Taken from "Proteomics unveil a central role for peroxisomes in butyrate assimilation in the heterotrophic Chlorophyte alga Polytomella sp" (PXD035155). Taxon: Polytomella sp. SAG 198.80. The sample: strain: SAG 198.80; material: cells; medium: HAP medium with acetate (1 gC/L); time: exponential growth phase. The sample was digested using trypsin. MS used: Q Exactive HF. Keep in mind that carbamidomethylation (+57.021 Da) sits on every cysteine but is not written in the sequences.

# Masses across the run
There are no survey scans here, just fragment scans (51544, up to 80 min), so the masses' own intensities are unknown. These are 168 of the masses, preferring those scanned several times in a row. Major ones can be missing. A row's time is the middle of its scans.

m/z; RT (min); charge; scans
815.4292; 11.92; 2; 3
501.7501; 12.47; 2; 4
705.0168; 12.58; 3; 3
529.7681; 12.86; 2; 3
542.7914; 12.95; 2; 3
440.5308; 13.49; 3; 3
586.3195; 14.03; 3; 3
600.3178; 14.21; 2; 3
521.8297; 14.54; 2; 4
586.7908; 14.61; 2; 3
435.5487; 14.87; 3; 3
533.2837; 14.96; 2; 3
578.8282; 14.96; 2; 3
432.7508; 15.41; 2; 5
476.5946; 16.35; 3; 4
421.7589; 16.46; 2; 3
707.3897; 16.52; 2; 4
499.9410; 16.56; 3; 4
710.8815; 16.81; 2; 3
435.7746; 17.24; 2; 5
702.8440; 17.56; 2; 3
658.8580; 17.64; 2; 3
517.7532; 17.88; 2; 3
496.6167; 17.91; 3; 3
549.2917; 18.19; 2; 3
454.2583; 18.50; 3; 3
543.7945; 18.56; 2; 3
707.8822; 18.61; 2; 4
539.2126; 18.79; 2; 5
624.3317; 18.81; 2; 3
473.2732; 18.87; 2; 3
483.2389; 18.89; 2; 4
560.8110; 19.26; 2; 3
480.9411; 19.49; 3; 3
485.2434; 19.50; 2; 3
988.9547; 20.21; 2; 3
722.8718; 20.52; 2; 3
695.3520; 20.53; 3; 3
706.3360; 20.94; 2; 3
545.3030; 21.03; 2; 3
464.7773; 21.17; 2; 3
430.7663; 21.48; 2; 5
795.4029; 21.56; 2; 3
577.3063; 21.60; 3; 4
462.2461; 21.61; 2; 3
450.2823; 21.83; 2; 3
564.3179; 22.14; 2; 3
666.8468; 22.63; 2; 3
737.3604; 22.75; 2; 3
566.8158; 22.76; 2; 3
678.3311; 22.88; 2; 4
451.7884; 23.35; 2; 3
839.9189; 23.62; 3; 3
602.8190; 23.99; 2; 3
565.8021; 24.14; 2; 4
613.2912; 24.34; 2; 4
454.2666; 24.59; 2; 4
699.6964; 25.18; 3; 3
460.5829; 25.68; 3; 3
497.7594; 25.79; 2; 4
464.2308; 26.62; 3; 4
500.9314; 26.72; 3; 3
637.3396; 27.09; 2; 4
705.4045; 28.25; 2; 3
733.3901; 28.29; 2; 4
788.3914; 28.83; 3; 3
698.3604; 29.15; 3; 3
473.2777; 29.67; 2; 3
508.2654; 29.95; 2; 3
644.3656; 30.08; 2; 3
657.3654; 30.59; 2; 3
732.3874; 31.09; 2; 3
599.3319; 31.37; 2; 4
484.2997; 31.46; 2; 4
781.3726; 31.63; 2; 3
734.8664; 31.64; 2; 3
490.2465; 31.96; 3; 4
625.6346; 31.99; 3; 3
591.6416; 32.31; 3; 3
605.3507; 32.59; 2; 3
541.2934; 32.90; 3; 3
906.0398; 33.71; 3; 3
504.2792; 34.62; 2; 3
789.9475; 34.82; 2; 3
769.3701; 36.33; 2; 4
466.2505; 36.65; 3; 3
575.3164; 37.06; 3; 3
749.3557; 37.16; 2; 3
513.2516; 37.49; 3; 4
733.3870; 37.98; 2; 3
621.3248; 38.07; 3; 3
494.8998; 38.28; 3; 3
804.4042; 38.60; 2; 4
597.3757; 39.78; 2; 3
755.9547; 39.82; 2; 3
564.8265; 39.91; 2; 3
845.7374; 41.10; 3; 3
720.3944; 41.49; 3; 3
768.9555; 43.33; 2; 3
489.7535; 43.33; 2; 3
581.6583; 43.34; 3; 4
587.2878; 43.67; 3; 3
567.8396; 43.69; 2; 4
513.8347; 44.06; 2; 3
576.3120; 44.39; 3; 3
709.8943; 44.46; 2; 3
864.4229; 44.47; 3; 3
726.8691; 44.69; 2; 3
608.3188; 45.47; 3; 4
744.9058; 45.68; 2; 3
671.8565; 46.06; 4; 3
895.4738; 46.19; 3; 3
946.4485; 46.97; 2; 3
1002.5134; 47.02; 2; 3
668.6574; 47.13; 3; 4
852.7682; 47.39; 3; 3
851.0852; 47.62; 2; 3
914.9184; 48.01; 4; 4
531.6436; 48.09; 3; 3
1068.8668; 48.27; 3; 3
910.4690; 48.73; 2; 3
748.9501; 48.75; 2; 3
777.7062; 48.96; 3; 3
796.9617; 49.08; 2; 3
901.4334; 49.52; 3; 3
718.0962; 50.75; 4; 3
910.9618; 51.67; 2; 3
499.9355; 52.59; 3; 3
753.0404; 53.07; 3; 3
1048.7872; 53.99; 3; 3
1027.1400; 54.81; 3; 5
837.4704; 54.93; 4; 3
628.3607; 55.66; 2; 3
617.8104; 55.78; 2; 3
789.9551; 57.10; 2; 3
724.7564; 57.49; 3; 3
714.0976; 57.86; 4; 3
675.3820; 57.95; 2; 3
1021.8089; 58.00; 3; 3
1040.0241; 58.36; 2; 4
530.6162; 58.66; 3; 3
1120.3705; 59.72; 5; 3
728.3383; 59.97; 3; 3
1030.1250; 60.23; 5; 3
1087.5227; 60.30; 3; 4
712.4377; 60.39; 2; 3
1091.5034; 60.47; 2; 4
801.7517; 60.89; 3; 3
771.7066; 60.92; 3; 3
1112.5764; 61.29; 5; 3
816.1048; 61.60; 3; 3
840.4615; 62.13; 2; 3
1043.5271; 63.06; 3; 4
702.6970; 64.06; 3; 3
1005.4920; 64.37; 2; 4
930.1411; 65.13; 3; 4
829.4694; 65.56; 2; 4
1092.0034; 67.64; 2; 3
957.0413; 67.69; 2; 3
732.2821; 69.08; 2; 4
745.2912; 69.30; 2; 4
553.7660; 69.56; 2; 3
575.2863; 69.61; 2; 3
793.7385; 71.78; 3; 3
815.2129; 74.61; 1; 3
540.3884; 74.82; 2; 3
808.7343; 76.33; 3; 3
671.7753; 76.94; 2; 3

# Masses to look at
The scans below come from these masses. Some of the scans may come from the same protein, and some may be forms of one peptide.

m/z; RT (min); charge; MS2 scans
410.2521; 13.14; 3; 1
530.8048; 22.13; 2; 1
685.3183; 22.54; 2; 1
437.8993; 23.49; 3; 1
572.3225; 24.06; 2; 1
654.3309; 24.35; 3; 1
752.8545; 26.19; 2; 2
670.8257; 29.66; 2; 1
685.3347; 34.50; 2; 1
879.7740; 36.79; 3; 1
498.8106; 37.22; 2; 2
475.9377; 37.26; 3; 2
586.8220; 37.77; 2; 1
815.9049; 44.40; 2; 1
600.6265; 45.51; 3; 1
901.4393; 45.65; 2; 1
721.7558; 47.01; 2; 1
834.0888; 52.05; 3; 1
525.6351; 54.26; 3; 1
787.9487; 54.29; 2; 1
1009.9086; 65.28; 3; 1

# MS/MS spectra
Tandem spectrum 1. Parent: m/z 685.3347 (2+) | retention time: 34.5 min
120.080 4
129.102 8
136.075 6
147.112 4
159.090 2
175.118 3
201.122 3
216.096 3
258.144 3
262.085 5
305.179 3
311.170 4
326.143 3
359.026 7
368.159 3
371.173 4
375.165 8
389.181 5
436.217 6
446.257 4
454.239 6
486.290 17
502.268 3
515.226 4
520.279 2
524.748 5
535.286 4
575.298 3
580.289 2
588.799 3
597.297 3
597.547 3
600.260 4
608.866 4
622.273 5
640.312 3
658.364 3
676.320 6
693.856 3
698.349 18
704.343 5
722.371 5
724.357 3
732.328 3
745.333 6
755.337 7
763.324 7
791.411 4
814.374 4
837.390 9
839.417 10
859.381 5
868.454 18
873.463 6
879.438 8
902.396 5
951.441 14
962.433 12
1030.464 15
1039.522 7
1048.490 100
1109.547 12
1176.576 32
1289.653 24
Ranking: no confident match

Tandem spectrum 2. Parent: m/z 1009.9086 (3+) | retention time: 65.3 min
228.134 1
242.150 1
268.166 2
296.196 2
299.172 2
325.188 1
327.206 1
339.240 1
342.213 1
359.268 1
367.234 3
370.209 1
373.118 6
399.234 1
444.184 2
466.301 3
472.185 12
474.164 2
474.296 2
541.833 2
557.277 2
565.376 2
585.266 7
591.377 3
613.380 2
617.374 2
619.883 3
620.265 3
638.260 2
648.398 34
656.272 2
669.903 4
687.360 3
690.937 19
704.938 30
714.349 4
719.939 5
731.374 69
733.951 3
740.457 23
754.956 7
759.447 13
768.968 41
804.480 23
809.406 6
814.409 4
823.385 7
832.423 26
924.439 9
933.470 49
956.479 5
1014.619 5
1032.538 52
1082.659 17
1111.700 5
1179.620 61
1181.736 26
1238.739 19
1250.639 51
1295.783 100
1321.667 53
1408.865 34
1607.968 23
Ranking:
* APVVVVGHPLLVGGIAGAVAAFVTTPCDVLK, 99%
Protein: Mitochondrial carrier protein (PPAR00522_LOCUS22736, A0A7S0VRJ7, Polytomella parva)
Peak labels: 228.134 [GGI internal], 242.150 [GIA internal], 268.166 [b3], 296.196 [PVV internal], 299.172 [GGIA internal], 339.240 [a4], 359.268 [y3], 367.234 [b4], 373.118 [PCD internal], 466.301 [b5], 472.185 [PCDV internal], 474.164 [TPCD internal], 474.296 [y4], 541.833 [b11^2], 565.376 [b6], 585.266 [PCDVL internal], 591.377 [b12^2], 619.883 [b13^2], 648.398 [b14^2], 704.938 [b15^2], 714.349 [y6-NH3], 731.374 [y6], 740.457 [b16^2], 759.447 [b8], 768.968 [b17^2], 804.480 [b18^2], 814.409 [y7-H2O], 832.423 [y7], 933.470 [y8], 1032.538 [y9], 1082.659 [b11], 1179.620 [y10], 1181.736 [b12], 1238.739 [b13], 1250.639 [y11], 1295.783 [b14], 1321.667 [y12], 1408.865 [b15], 1607.968 [b18]

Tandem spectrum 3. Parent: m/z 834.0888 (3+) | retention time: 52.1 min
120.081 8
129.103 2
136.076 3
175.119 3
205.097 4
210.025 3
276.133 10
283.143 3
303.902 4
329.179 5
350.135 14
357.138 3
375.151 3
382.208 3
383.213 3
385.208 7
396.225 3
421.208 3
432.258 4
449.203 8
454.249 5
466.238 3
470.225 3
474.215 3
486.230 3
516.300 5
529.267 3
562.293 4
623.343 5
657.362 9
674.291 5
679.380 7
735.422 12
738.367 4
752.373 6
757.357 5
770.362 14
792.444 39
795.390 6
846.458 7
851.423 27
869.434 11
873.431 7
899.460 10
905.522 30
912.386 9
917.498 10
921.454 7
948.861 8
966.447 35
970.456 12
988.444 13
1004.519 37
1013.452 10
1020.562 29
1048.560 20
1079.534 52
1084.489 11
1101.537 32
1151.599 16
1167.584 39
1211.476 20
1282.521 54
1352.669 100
Ranking:
* SDFVLVSADTISNMDLGPALAAHR, 99%
Protein: Nucleotidyl transferase domain-containing protein (PPAR00522_LOCUS9898, A0A7S0UW06, Polytomella parva)
Peak labels: 120.081 [imm. F], 175.119 [y1], 350.135 [b3], 375.151 [SADT internal], 383.213 [y3], 421.208 [a4], 449.203 [b4], 454.249 [y4], 562.293 [b5], 735.422 [y7], 792.444 [y8], 905.522 [y9], 1020.562 [y10], 1151.599 [y11], 1352.669 [y13]
Probable co-eluting peptide: ERCDLLNSIIAEATSDYDREK/3 at m/z 833.40, with 432.258 [y3], 674.291 [b5], 988.444 [b8], 1013.452 [y8], 1084.489 [y9], 1101.537 [b9]

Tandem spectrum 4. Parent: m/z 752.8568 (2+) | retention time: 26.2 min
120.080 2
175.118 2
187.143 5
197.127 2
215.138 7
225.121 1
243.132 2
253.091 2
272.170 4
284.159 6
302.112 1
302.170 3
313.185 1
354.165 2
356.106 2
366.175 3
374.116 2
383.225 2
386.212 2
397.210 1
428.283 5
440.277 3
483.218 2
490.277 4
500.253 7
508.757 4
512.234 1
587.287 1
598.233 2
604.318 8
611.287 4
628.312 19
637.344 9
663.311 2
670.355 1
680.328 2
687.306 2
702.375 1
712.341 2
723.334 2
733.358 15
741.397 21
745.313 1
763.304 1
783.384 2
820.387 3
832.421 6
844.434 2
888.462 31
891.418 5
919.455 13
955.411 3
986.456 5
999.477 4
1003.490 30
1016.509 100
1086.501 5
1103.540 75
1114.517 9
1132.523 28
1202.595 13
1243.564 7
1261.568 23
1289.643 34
Ranking: unidentified

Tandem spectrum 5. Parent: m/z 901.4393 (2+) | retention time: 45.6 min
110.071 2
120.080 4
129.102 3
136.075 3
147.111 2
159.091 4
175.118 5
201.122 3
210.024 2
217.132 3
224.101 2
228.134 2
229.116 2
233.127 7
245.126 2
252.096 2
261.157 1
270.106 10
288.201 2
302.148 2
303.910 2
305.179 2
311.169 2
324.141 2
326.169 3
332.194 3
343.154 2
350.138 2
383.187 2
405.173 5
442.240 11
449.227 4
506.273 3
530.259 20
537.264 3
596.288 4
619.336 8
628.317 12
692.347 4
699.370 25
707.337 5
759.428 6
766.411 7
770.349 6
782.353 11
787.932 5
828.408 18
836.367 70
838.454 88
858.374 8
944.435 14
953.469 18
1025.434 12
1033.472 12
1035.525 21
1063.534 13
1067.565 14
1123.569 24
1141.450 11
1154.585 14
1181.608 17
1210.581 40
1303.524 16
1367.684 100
Ranking:
* DGPYPFGLDPIWHGTK isolated at M+2, 99%
Protein: V-type proton ATPase subunit a (PPAR00522_LOCUS17434, A0A7S0VAI9, Polytomella parva)
Peak labels: 110.071 [imm. H], 120.080 [imm. F], 129.102 [y1-H2O], 136.075 [imm. Y], 147.111 [y1], 159.091 [imm. W], 252.096 [b3-H2O], 270.106 [b3], 302.148 [PFG internal], 305.179 [y3], 326.169 [LDP internal], 383.187 [GLDP internal], 442.240 [y4], 530.259 [PFGLD internal], 628.317 [y5], 692.347 [PIWHGT internal], 838.454 [y7], 953.469 [y8], 1123.569 [y10], 1367.684 [y12]

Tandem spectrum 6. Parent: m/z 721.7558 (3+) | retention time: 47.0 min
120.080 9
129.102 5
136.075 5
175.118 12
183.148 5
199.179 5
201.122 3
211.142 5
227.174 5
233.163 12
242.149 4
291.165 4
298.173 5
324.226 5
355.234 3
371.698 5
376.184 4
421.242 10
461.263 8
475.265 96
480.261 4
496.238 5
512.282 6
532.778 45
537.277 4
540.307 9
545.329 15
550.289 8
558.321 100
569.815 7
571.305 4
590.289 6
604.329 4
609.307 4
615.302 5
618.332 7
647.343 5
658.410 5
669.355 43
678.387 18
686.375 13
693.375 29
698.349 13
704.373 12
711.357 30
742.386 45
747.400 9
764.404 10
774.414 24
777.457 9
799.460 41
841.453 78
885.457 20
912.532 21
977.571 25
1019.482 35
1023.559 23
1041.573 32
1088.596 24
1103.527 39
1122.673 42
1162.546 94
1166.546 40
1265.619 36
Ranking:
* VM(ox)RPLEVISPLLLQPGLSGK, 90%
Protein: Peroxisomal biogenesis factor 11 (PPAR00522_LOCUS13020, A0A7S0YFR0, Polytomella parva)
Peak labels: 129.102 [y1-H2O], 291.165 [y3], 298.173 [b5-H2O^2], 324.226 [PLL internal], 355.234 [LLQ internal], 371.698 [b6^2], 461.263 [y5], 512.282 [b9-H2O^2], 540.307 [y6-H2O], 558.321 [y6], 569.815 [b10^2], 669.355 [y7-NH3], 678.387 [b6-CH4SO], 686.375 [y7], 742.386 [b6], 777.457 [b7-CH4SO], 799.460 [y8], 841.453 [b7], 912.532 [y9], 977.571 [b9-CH4SO], 1023.559 [b9-H2O], 1041.573 [b9], 1122.673 [y11]

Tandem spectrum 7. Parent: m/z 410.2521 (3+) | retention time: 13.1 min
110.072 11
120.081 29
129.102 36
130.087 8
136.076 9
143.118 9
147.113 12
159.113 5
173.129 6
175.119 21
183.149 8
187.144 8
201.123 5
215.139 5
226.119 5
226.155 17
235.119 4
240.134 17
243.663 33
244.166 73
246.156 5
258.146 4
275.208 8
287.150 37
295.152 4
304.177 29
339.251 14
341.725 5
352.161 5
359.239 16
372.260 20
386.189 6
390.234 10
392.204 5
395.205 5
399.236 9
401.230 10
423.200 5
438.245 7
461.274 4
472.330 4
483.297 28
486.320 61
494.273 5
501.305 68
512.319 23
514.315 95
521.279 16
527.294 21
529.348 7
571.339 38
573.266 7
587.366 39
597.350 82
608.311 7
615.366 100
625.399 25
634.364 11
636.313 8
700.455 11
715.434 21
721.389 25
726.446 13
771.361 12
Ranking:
* FRPITIEKPK, 99%
Protein: Nucleotidyl transferase domain-containing protein (PPAR00522_LOCUS9898, A0A7S0UW06, Polytomella parva)
Peak labels: 120.081 [imm. F], 129.102 [y1-H2O], 130.087 [y1-NH3], 147.113 [y1], 187.144 [IT-CO internal], 215.139 [IT internal], 226.155 [y2-H2O], 240.134 [EK-H2O internal], 244.166 [y2], 258.146 [EK internal], 287.150 [b2-NH3], 304.177 [b2], 372.260 [y3], 401.230 [b3], 483.297 [y4-H2O], 486.320 [a4], 501.305 [y4], 514.315 [b4], 587.366 [a5], 597.350 [b5-H2O], 615.366 [b5], 715.434 [y6]
Probable co-eluting peptide: FNDESLMDKK/3 at m/z 409.53, with 275.208 [y2], 390.234 [y3], 521.279 [y4], 634.364 [y5], 721.389 [y6]

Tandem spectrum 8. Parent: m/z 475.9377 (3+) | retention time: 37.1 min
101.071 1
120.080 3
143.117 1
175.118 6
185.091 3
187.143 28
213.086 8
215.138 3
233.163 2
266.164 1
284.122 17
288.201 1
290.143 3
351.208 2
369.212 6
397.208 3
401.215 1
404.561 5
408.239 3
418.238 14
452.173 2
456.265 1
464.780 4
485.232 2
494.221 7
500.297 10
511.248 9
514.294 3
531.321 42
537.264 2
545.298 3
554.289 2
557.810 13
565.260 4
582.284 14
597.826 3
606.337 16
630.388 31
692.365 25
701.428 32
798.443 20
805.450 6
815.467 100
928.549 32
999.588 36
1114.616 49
Ranking:
* TLPDALNAVLKDR, 99%
Protein: Mitochondrial carrier protein (PPAR00522_LOCUS22736, A0A7S0VRJ7, Polytomella parva)
Peak labels: 175.118 [y1], 185.091 [PD-CO internal], 187.143 [a2], 213.086 [PD internal], 215.138 [b2], 266.164 [y4^2], 284.122 [PDA internal], 290.143 [y2], 397.208 [LPDA internal], 401.215 [y3-NH3], 404.561 [y11^3], 408.239 [y7^2], 418.238 [y3], 456.265 [y8-NH3^2], 464.780 [y8^2], 500.297 [y9^2], 511.248 [PDALN internal], 514.294 [y4-NH3], 531.321 [y4], 557.810 [y10^2], 582.284 [PDALNA internal], 597.826 [y11-NH3^2], 606.337 [y11^2], 630.388 [y5], 701.428 [y6], 798.443 [y7-NH3], 815.467 [y7], 928.549 [y8], 999.588 [y9], 1114.616 [y10]

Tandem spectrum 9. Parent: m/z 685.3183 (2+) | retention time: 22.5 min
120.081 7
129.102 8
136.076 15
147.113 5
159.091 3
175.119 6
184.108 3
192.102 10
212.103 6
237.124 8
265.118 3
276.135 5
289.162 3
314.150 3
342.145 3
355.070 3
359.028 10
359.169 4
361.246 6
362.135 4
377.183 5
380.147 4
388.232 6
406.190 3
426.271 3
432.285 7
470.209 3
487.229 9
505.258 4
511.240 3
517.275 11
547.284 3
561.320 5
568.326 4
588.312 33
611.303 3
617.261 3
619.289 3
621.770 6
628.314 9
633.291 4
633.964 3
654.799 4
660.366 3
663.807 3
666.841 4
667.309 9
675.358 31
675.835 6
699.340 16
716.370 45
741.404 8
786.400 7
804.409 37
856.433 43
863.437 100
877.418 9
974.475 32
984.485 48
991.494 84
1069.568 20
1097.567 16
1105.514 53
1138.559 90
Ranking:
* YTDWENEATLK, 99%
Protein: Nucleotidyl transferase domain-containing protein (PPAR00522_LOCUS9898, A0A7S0UW06, Polytomella parva)
Peak labels: 129.102 [y1-H2O], 136.076 [imm. Y], 147.113 [y1], 159.091 [imm. W], 237.124 [a2], 265.118 [b2], 361.246 [y3], 362.135 [b3-H2O], 380.147 [b3], 432.285 [y4], 487.229 [y8-NH3^2], 561.320 [y5], 675.358 [y6], 786.400 [y7-H2O], 804.409 [y7], 1105.514 [y9]

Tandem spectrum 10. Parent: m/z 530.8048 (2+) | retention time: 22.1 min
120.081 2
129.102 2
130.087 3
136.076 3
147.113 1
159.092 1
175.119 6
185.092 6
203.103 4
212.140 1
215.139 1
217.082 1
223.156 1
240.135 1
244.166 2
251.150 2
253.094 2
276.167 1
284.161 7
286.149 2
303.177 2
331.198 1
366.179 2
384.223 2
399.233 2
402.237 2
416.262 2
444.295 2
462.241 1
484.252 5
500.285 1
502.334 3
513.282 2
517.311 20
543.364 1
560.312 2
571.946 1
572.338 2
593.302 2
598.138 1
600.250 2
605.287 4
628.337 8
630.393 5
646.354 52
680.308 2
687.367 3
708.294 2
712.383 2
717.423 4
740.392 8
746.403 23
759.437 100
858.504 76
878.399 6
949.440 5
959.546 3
Ranking:
* TTVLETLQR, 99%
Protein: V-type proton ATPase subunit a (PPAR00522_LOCUS17434, A0A7S0VAI9, Polytomella parva)
Peak labels: 175.119 [y1], 185.092 [b2-H2O], 203.103 [b2], 215.139 [TL internal], 284.161 [b3-H2O], 286.149 [y2-NH3], 303.177 [y2], 399.233 [y3-NH3], 416.262 [y3], 500.285 [y4-NH3], 517.311 [y4], 628.337 [y5-H2O], 646.354 [y5], 759.437 [y6], 858.504 [y7], 959.546 [y8]
Probable co-eluting peptide: HIPSTGFYDAVASPK/3 at m/z 530.60, with 147.113 [y1], 244.166 [y2], 251.150 [b2], 331.198 [y3], 402.237 [y4], 572.338 [y6], 593.302 [b6], 687.367 [y7]

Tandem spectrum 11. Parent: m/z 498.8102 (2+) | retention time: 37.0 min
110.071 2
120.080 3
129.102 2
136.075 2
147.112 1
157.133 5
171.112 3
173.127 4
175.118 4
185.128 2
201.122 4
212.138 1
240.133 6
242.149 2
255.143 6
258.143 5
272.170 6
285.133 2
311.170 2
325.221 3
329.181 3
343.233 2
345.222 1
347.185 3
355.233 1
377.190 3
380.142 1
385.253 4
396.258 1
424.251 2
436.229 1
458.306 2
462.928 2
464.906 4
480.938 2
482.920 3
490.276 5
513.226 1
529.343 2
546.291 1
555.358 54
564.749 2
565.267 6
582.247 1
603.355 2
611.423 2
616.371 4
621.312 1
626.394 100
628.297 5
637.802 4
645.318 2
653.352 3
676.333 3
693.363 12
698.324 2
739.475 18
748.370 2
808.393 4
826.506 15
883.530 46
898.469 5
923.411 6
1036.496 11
Ranking:
* LGSIAGLIPR, 99%
Protein: V-type proton ATPase subunit a (PPAR00522_LOCUS17434, A0A7S0VAI9, Polytomella parva)
Peak labels: 157.133 [IA-CO internal], 171.112 [b2], 173.127 [SI-CO internal], 175.118 [y1], 185.128 [IA internal], 201.122 [SI internal], 240.133 [b3-H2O], 242.149 [IAG internal], 255.143 [y2-NH3], 258.143 [b3], 272.170 [y2], 329.181 [GSIA internal], 355.233 [IAGL internal], 385.253 [y3], 424.251 [b5-H2O], 555.358 [y5], 626.394 [y6], 739.475 [y7], 826.506 [y8], 883.530 [y9]

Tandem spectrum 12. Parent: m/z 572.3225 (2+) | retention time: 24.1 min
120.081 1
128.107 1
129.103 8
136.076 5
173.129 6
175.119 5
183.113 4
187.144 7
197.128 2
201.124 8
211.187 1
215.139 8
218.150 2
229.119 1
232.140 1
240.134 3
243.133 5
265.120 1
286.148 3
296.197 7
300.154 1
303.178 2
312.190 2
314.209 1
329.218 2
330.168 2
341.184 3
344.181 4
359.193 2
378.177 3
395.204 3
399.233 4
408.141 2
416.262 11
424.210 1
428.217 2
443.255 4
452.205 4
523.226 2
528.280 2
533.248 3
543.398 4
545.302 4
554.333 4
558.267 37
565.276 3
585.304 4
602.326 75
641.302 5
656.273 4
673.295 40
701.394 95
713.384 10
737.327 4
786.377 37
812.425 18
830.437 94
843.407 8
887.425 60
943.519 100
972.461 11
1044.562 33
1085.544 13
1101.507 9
Ranking:
* VTLEVGELQR, 99%
Protein: V-type proton ATPase subunit a (PPAR00522_LOCUS17434, A0A7S0VAI9, Polytomella parva)
Peak labels: 173.129 [a2], 175.119 [y1], 183.113 [b2-H2O], 187.144 [TL-CO internal], 197.128 [TL-H2O internal], 201.124 [b2], 215.139 [TL internal], 229.119 [EV internal], 243.133 [LE internal], 286.148 [y2-NH3], 296.197 [b3-H2O], 300.154 [GEL internal], 303.178 [y2], 314.209 [b3], 344.181 [TLE internal], 399.233 [y3-NH3], 416.262 [y3], 428.217 [GELQ internal], 443.255 [b4], 528.280 [y4-NH3], 545.302 [y4], 585.304 [y5-NH3], 602.326 [y5], 701.394 [y6], 812.425 [y7-H2O], 830.437 [y7], 943.519 [y8], 1044.562 [y9]
Probable co-eluting peptide: GSITLDYYGR/2 at m/z 572.79, with 232.140 [y2], 359.193 [b4], 395.204 [y3], 558.267 [y4], 673.295 [y5], 786.377 [y6], 887.425 [y7]

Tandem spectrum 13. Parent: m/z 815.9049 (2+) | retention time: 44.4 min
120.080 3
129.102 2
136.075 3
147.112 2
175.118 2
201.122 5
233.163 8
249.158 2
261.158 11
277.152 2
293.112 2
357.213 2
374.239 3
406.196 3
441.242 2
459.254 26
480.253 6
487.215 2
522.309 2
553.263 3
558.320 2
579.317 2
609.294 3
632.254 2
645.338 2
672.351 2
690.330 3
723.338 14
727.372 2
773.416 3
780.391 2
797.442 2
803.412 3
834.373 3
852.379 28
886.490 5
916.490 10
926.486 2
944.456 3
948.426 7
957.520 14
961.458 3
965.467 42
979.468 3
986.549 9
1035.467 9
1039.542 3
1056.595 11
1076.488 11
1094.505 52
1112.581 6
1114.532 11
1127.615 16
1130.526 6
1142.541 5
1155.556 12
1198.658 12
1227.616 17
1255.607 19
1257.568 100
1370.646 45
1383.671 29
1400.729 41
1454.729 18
Ranking:
* LFIYEIENEYAAR, 99%
Protein: Nucleotidyl transferase domain-containing protein (PPAR00522_LOCUS9898, A0A7S0UW06, Polytomella parva)
Peak labels: 120.080 [imm. F], 136.075 [imm. Y], 175.118 [y1], 233.163 [a2], 249.158 [IY-CO internal], 261.158 [b2], 277.152 [IY internal], 293.112 [YE internal], 374.239 [b3], 406.196 [IYE internal], 480.253 [y4], 553.263 [FIYE internal], 609.294 [y5], 723.338 [y6], 834.373 [y7-H2O], 852.379 [y7], 965.467 [y8], 1076.488 [y9-H2O], 1094.505 [y9], 1257.568 [y10], 1370.646 [y11]

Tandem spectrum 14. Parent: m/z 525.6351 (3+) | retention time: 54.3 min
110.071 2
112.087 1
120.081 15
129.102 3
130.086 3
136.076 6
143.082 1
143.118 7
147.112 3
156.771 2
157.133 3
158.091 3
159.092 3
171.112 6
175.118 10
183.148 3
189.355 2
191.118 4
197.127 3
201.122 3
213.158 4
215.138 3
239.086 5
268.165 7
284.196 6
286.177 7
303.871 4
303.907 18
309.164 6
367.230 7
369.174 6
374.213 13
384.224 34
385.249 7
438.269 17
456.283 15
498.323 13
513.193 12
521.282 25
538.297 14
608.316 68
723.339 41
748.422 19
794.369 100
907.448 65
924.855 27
Ranking:
* AVLTAIVLADSFAQR, 99%
Protein: Nucleotidyl transferase domain-containing protein (PPAR00522_LOCUS9898, A0A7S0UW06, Polytomella parva)
Peak labels: 112.087 [imm. R-NH3], 120.081 [imm. F], 143.118 [a2], 158.091 [y1-NH3], 171.112 [b2], 175.118 [y1], 197.127 [LT-H2O internal], 213.158 [VL internal], 215.138 [LT internal], 268.165 [LTA-H2O internal], 284.196 [b3], 286.177 [LTA internal], 367.230 [b4-H2O], 374.213 [y3], 385.249 [b4], 438.269 [b5-H2O], 456.283 [b5], 521.282 [y4], 608.316 [y5], 723.339 [y6], 794.369 [y7], 907.448 [y8]

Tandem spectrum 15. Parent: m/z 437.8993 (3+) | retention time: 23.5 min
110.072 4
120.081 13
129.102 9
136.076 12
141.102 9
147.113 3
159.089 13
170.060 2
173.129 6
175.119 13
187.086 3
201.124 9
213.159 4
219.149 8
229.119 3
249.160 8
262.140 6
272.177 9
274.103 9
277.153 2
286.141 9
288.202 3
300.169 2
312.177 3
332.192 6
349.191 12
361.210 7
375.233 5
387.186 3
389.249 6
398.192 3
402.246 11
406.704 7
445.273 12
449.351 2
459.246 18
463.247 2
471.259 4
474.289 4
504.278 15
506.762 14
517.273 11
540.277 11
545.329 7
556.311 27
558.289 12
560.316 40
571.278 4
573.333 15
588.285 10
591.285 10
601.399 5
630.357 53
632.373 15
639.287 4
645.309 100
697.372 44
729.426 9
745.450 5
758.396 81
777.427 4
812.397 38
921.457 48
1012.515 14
Ranking:
* LWSLDHNASLR, 99%
Protein: Peroxin-7 (PPAR00522_LOCUS16376, A0A7S0V849, Polytomella parva)
Peak labels: 110.072 [imm. H], 175.119 [y1], 272.177 [a2], 288.202 [y2], 300.169 [b2], 349.191 [y6^2], 375.233 [y3], 398.192 [y7-NH3^2], 406.704 [y7^2], 463.247 [y8^2], 506.762 [y9^2], 560.316 [y5], 591.285 [y10-NH3^2], 697.372 [y6], 812.397 [y7], 1012.515 [y9]
Probable co-eluting peptide: TGDIYLGEFHR/3 at m/z 436.55, with 274.103 [b3], 312.177 [y2], 387.186 [b4], 459.246 [y3], 588.285 [y4], 645.309 [y5], 758.396 [y6], 921.457 [y7]

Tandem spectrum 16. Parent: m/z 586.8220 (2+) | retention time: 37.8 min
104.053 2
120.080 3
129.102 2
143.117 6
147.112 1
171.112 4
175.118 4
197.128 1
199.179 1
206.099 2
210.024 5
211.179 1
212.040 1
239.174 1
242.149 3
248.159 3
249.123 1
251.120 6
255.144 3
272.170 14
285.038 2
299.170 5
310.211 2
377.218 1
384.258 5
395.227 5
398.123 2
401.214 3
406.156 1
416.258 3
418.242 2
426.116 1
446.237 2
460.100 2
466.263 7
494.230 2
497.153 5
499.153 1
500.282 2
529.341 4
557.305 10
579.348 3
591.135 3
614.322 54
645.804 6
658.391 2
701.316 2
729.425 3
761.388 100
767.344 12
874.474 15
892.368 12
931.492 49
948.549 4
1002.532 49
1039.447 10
Ranking:
* GIAGLFGGVEPR, 99%
Protein: Mitochondrial carrier protein (PPAR00522_LOCUS22736, A0A7S0VRJ7, Polytomella parva)
Peak labels: 120.080 [imm. F], 143.117 [a2], 171.112 [b2], 175.118 [y1], 242.149 [b3], 255.144 [y2-NH3], 272.170 [y2], 299.170 [b4], 401.214 [y3], 500.282 [y4], 557.305 [y5], 614.322 [y6], 761.388 [y7], 874.474 [y8], 931.492 [y9], 1002.532 [y10]

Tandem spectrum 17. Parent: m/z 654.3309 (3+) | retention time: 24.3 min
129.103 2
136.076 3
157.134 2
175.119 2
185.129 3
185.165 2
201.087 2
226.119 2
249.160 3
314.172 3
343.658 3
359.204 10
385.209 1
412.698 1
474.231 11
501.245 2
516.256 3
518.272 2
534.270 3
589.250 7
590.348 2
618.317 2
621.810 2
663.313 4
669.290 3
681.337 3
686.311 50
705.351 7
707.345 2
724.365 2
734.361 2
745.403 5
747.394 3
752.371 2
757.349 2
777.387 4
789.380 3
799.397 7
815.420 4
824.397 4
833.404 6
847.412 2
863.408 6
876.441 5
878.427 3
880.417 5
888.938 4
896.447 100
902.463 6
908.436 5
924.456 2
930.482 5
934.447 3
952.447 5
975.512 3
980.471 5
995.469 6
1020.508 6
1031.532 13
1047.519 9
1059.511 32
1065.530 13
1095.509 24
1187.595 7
Ranking:
* IAEAFGANKYPLPDDSPR, 99%
Protein: V-type proton ATPase subunit a (PPAR00522_LOCUS17434, A0A7S0VAI9, Polytomella parva)
Peak labels: 136.076 [imm. Y], 157.134 [a2], 175.119 [y1], 185.129 [b2], 201.087 [AE internal], 314.172 [b3], 343.658 [y6^2], 359.204 [y3], 385.209 [b4], 474.231 [y4], 589.250 [y5], 669.290 [y6-NH3], 686.311 [y6], 757.349 [b8-NH3], 799.397 [y7], 878.427 [y8-H2O], 880.417 [y16-NH3^2], 888.938 [y16^2], 896.447 [y8], 902.463 [b9], 924.456 [y17^2], 1047.519 [b10-H2O], 1059.511 [y9], 1065.530 [b10], 1187.595 [y10]

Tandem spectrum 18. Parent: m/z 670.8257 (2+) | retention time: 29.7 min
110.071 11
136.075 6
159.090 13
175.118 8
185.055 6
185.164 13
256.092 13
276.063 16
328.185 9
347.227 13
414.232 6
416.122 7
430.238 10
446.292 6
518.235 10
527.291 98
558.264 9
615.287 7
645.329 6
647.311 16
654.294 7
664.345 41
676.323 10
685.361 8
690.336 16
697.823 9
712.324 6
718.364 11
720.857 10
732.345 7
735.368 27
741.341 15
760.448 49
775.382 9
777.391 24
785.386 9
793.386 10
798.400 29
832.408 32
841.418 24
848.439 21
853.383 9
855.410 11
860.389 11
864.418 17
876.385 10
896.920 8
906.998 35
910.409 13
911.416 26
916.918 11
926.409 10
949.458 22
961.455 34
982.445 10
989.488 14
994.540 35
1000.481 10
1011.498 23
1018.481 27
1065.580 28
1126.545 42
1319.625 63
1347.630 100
Ranking:
* DCASFGGSLVLSK, 90%
Protein: V-type proton ATPase subunit a (PPAR00522_LOCUS17434, A0A7S0VAI9, Polytomella parva)
Peak labels: 276.063 [b2], 347.227 [y3], 416.122 [b4-H2O], 446.292 [y4], 760.448 [y8], 994.540 [y10], 1065.580 [y11]

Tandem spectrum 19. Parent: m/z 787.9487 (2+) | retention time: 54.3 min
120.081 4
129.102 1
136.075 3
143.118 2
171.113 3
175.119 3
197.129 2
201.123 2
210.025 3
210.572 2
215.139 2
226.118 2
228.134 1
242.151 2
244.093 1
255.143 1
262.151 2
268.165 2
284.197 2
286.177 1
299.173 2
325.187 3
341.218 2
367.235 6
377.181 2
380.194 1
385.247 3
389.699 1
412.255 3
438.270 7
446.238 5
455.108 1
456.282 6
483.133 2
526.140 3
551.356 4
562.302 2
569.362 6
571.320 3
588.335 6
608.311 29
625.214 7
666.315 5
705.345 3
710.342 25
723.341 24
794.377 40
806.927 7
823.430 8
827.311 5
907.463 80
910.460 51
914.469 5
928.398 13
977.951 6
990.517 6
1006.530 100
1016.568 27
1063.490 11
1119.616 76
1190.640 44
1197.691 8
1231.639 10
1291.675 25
The same neutral mass as scan 14, in a different charge state and at about the same time. Recurring here: that scan's b3, b4, b5, y1, y5, y6, y7 and y8.
Ranking:
* AVLTAIVLADSFAQR, 99%
Protein: Nucleotidyl transferase domain-containing protein (PPAR00522_LOCUS9898, A0A7S0UW06, Polytomella parva)
Peak labels: 120.081 [imm. F], 143.118 [a2], 171.113 [b2], 175.119 [y1], 197.129 [LT-H2O internal], 215.139 [LT internal], 268.165 [LTA-H2O internal], 284.197 [b3], 286.177 [LTA internal], 367.235 [b4-H2O], 385.247 [b4], 438.270 [b5-H2O], 456.282 [b5], 551.356 [b6-H2O], 569.362 [b6], 608.311 [y5], 723.341 [y6], 794.377 [y7], 907.463 [y8], 1006.530 [y9], 1119.616 [y10], 1190.640 [y11]

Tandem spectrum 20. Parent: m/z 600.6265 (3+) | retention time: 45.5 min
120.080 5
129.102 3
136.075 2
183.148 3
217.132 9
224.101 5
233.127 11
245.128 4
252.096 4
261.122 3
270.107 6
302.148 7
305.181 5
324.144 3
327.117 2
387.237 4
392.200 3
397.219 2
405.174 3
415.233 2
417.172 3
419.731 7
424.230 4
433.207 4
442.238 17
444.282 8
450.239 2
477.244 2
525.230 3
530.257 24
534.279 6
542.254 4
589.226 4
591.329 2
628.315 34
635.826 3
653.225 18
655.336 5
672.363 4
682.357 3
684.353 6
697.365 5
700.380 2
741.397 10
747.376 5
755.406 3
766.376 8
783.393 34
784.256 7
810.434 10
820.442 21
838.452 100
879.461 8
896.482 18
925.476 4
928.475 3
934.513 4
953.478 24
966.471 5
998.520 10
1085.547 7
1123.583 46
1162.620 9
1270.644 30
Ranking:
* DGPYPFGLDPIWHGTK, 99%
Protein: V-type proton ATPase subunit a (PPAR00522_LOCUS17434, A0A7S0VAI9, Polytomella parva)
Peak labels: 120.080 [imm. F], 129.102 [y1-H2O], 136.075 [imm. Y], 217.132 [PF-CO internal], 233.127 [PY-CO internal], 245.128 [PF internal], 252.096 [b3-H2O], 261.122 [PY internal], 270.107 [b3], 302.148 [PFG internal], 305.181 [y3], 324.144 [WH internal], 397.219 [PIW internal], 415.233 [PFGL internal], 419.731 [y7^2], 424.230 [y4-H2O], 433.207 [FGLD internal], 442.238 [y4], 477.244 [y8^2], 530.257 [PFGLD internal], 534.279 [PIWH internal], 628.315 [y5], 635.826 [y11^2], 684.353 [y12^2], 741.397 [y6], 820.442 [y7-H2O], 838.452 [y7], 953.478 [y8], 1123.583 [y10], 1270.644 [y11]

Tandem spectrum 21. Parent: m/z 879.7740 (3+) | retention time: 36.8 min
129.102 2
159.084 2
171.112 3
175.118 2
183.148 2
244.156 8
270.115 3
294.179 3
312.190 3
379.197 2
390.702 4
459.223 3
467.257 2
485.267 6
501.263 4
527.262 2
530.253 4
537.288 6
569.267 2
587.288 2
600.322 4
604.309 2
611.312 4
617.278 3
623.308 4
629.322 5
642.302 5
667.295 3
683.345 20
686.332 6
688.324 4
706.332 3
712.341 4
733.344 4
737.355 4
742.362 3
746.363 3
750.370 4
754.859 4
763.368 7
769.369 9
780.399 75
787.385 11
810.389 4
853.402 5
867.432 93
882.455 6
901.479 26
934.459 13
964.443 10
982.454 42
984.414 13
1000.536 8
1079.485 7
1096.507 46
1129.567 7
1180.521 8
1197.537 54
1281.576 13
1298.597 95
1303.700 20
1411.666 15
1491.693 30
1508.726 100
Ranking:
* VAAGSSGVGTITQPLTTNDSPPTYFR, 99%
Protein: V-type proton ATPase subunit a (PPAR00522_LOCUS17434, A0A7S0VAI9, Polytomella parva)
Peak labels: 171.112 [b2], 175.118 [y1], 294.179 [PLT-H2O internal], 312.190 [PLT internal], 390.702 [y6^2], 459.223 [PPTY internal], 530.253 [b7], 569.267 [y4-NH3], 611.312 [b8-H2O], 629.322 [b8], 642.302 [PLTTND internal], 683.345 [y5], 686.332 [b9], 706.332 [y12^2], 746.363 [y13-NH3^2], 754.859 [y13^2], 763.368 [y6-NH3], 769.369 [b10-H2O], 780.399 [y6], 787.385 [b10], 810.389 [y14-NH3^2], 867.432 [y7], 882.455 [b11-H2O], 964.443 [y8-H2O], 982.454 [y8], 1079.485 [y9-NH3], 1096.507 [y9], 1129.567 [b13], 1180.521 [y10-NH3], 1197.537 [y10], 1281.576 [y11-NH3], 1298.597 [y11], 1411.666 [y12], 1491.693 [y13-NH3], 1508.726 [y13]

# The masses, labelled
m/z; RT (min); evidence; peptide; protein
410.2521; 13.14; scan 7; FRPITIEKPK; Nucleotidyl transferase domain-containing protein (A0A7S0UW06)
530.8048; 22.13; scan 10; TTVLETLQR; V-type proton ATPase subunit a (A0A7S0VAI9)
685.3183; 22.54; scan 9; YTDWENEATLK; Nucleotidyl transferase domain-containing protein (A0A7S0UW06)
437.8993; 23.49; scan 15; LWSLDHNASLR; Peroxin-7 (A0A7S0V849)
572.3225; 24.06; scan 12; VTLEVGELQR; V-type proton ATPase subunit a (A0A7S0VAI9)
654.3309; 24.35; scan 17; IAEAFGANKYPLPDDSPR; V-type proton ATPase subunit a (A0A7S0VAI9)
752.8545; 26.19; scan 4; unknown; -
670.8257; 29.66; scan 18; DCASFGGSLVLSK; V-type proton ATPase subunit a (A0A7S0VAI9)
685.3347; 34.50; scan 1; unknown; -
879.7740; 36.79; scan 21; VAAGSSGVGTITQPLTTNDSPPTYFR; V-type proton ATPase subunit a (A0A7S0VAI9)
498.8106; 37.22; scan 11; LGSIAGLIPR; V-type proton ATPase subunit a (A0A7S0VAI9)
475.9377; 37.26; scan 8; TLPDALNAVLKDR; Mitochondrial carrier protein (A0A7S0VRJ7)
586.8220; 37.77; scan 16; GIAGLFGGVEPR; Mitochondrial carrier protein (A0A7S0VRJ7)
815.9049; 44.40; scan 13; LFIYEIENEYAAR; Nucleotidyl transferase domain-containing protein (A0A7S0UW06)
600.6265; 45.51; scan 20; DGPYPFGLDPIWHGTK; V-type proton ATPase subunit a (A0A7S0VAI9)
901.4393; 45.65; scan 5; DGPYPFGLDPIWHGTK isolated at M+2; V-type proton ATPase subunit a (A0A7S0VAI9)
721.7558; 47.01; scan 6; VM(ox)RPLEVISPLLLQPGLSGK; Peroxisomal biogenesis factor 11 (A0A7S0YFR0)
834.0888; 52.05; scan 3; SDFVLVSADTISNMDLGPALAAHR; Nucleotidyl transferase domain-containing protein (A0A7S0UW06)
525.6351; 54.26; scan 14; AVLTAIVLADSFAQR; Nucleotidyl transferase domain-containing protein (A0A7S0UW06)
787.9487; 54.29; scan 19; AVLTAIVLADSFAQR; Nucleotidyl transferase domain-containing protein (A0A7S0UW06)
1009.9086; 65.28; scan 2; APVVVVGHPLLVGGIAGAVAAFVTTPCDVLK; Mitochondrial carrier protein (A0A7S0VRJ7)

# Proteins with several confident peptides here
- Scans 2, 8 and 16: 3 peptides of Mitochondrial carrier protein (PPAR00522_LOCUS22736, A0A7S0VRJ7, Polytomella parva). These scans cover residues 95-125 and 135-159 of its 198 residues.
- Scans 3, 7, 9, 13, 14 and 19: 5 peptides of Nucleotidyl transferase domain-containing protein (PPAR00522_LOCUS9898, A0A7S0UW06, Polytomella parva). These scans cover residues 16-40, 120-143, 189-199 and 260-272 of its 464 residues.
- Scans 5, 10, 11, 12, 17, 18, 20 and 21: 7 peptides of V-type proton ATPase subunit a (PPAR00522_LOCUS17434, A0A7S0VAI9, Polytomella parva). These scans cover residues 196-205, 263-280, 297-306, 358-392 and 521-549 of its 861 residues.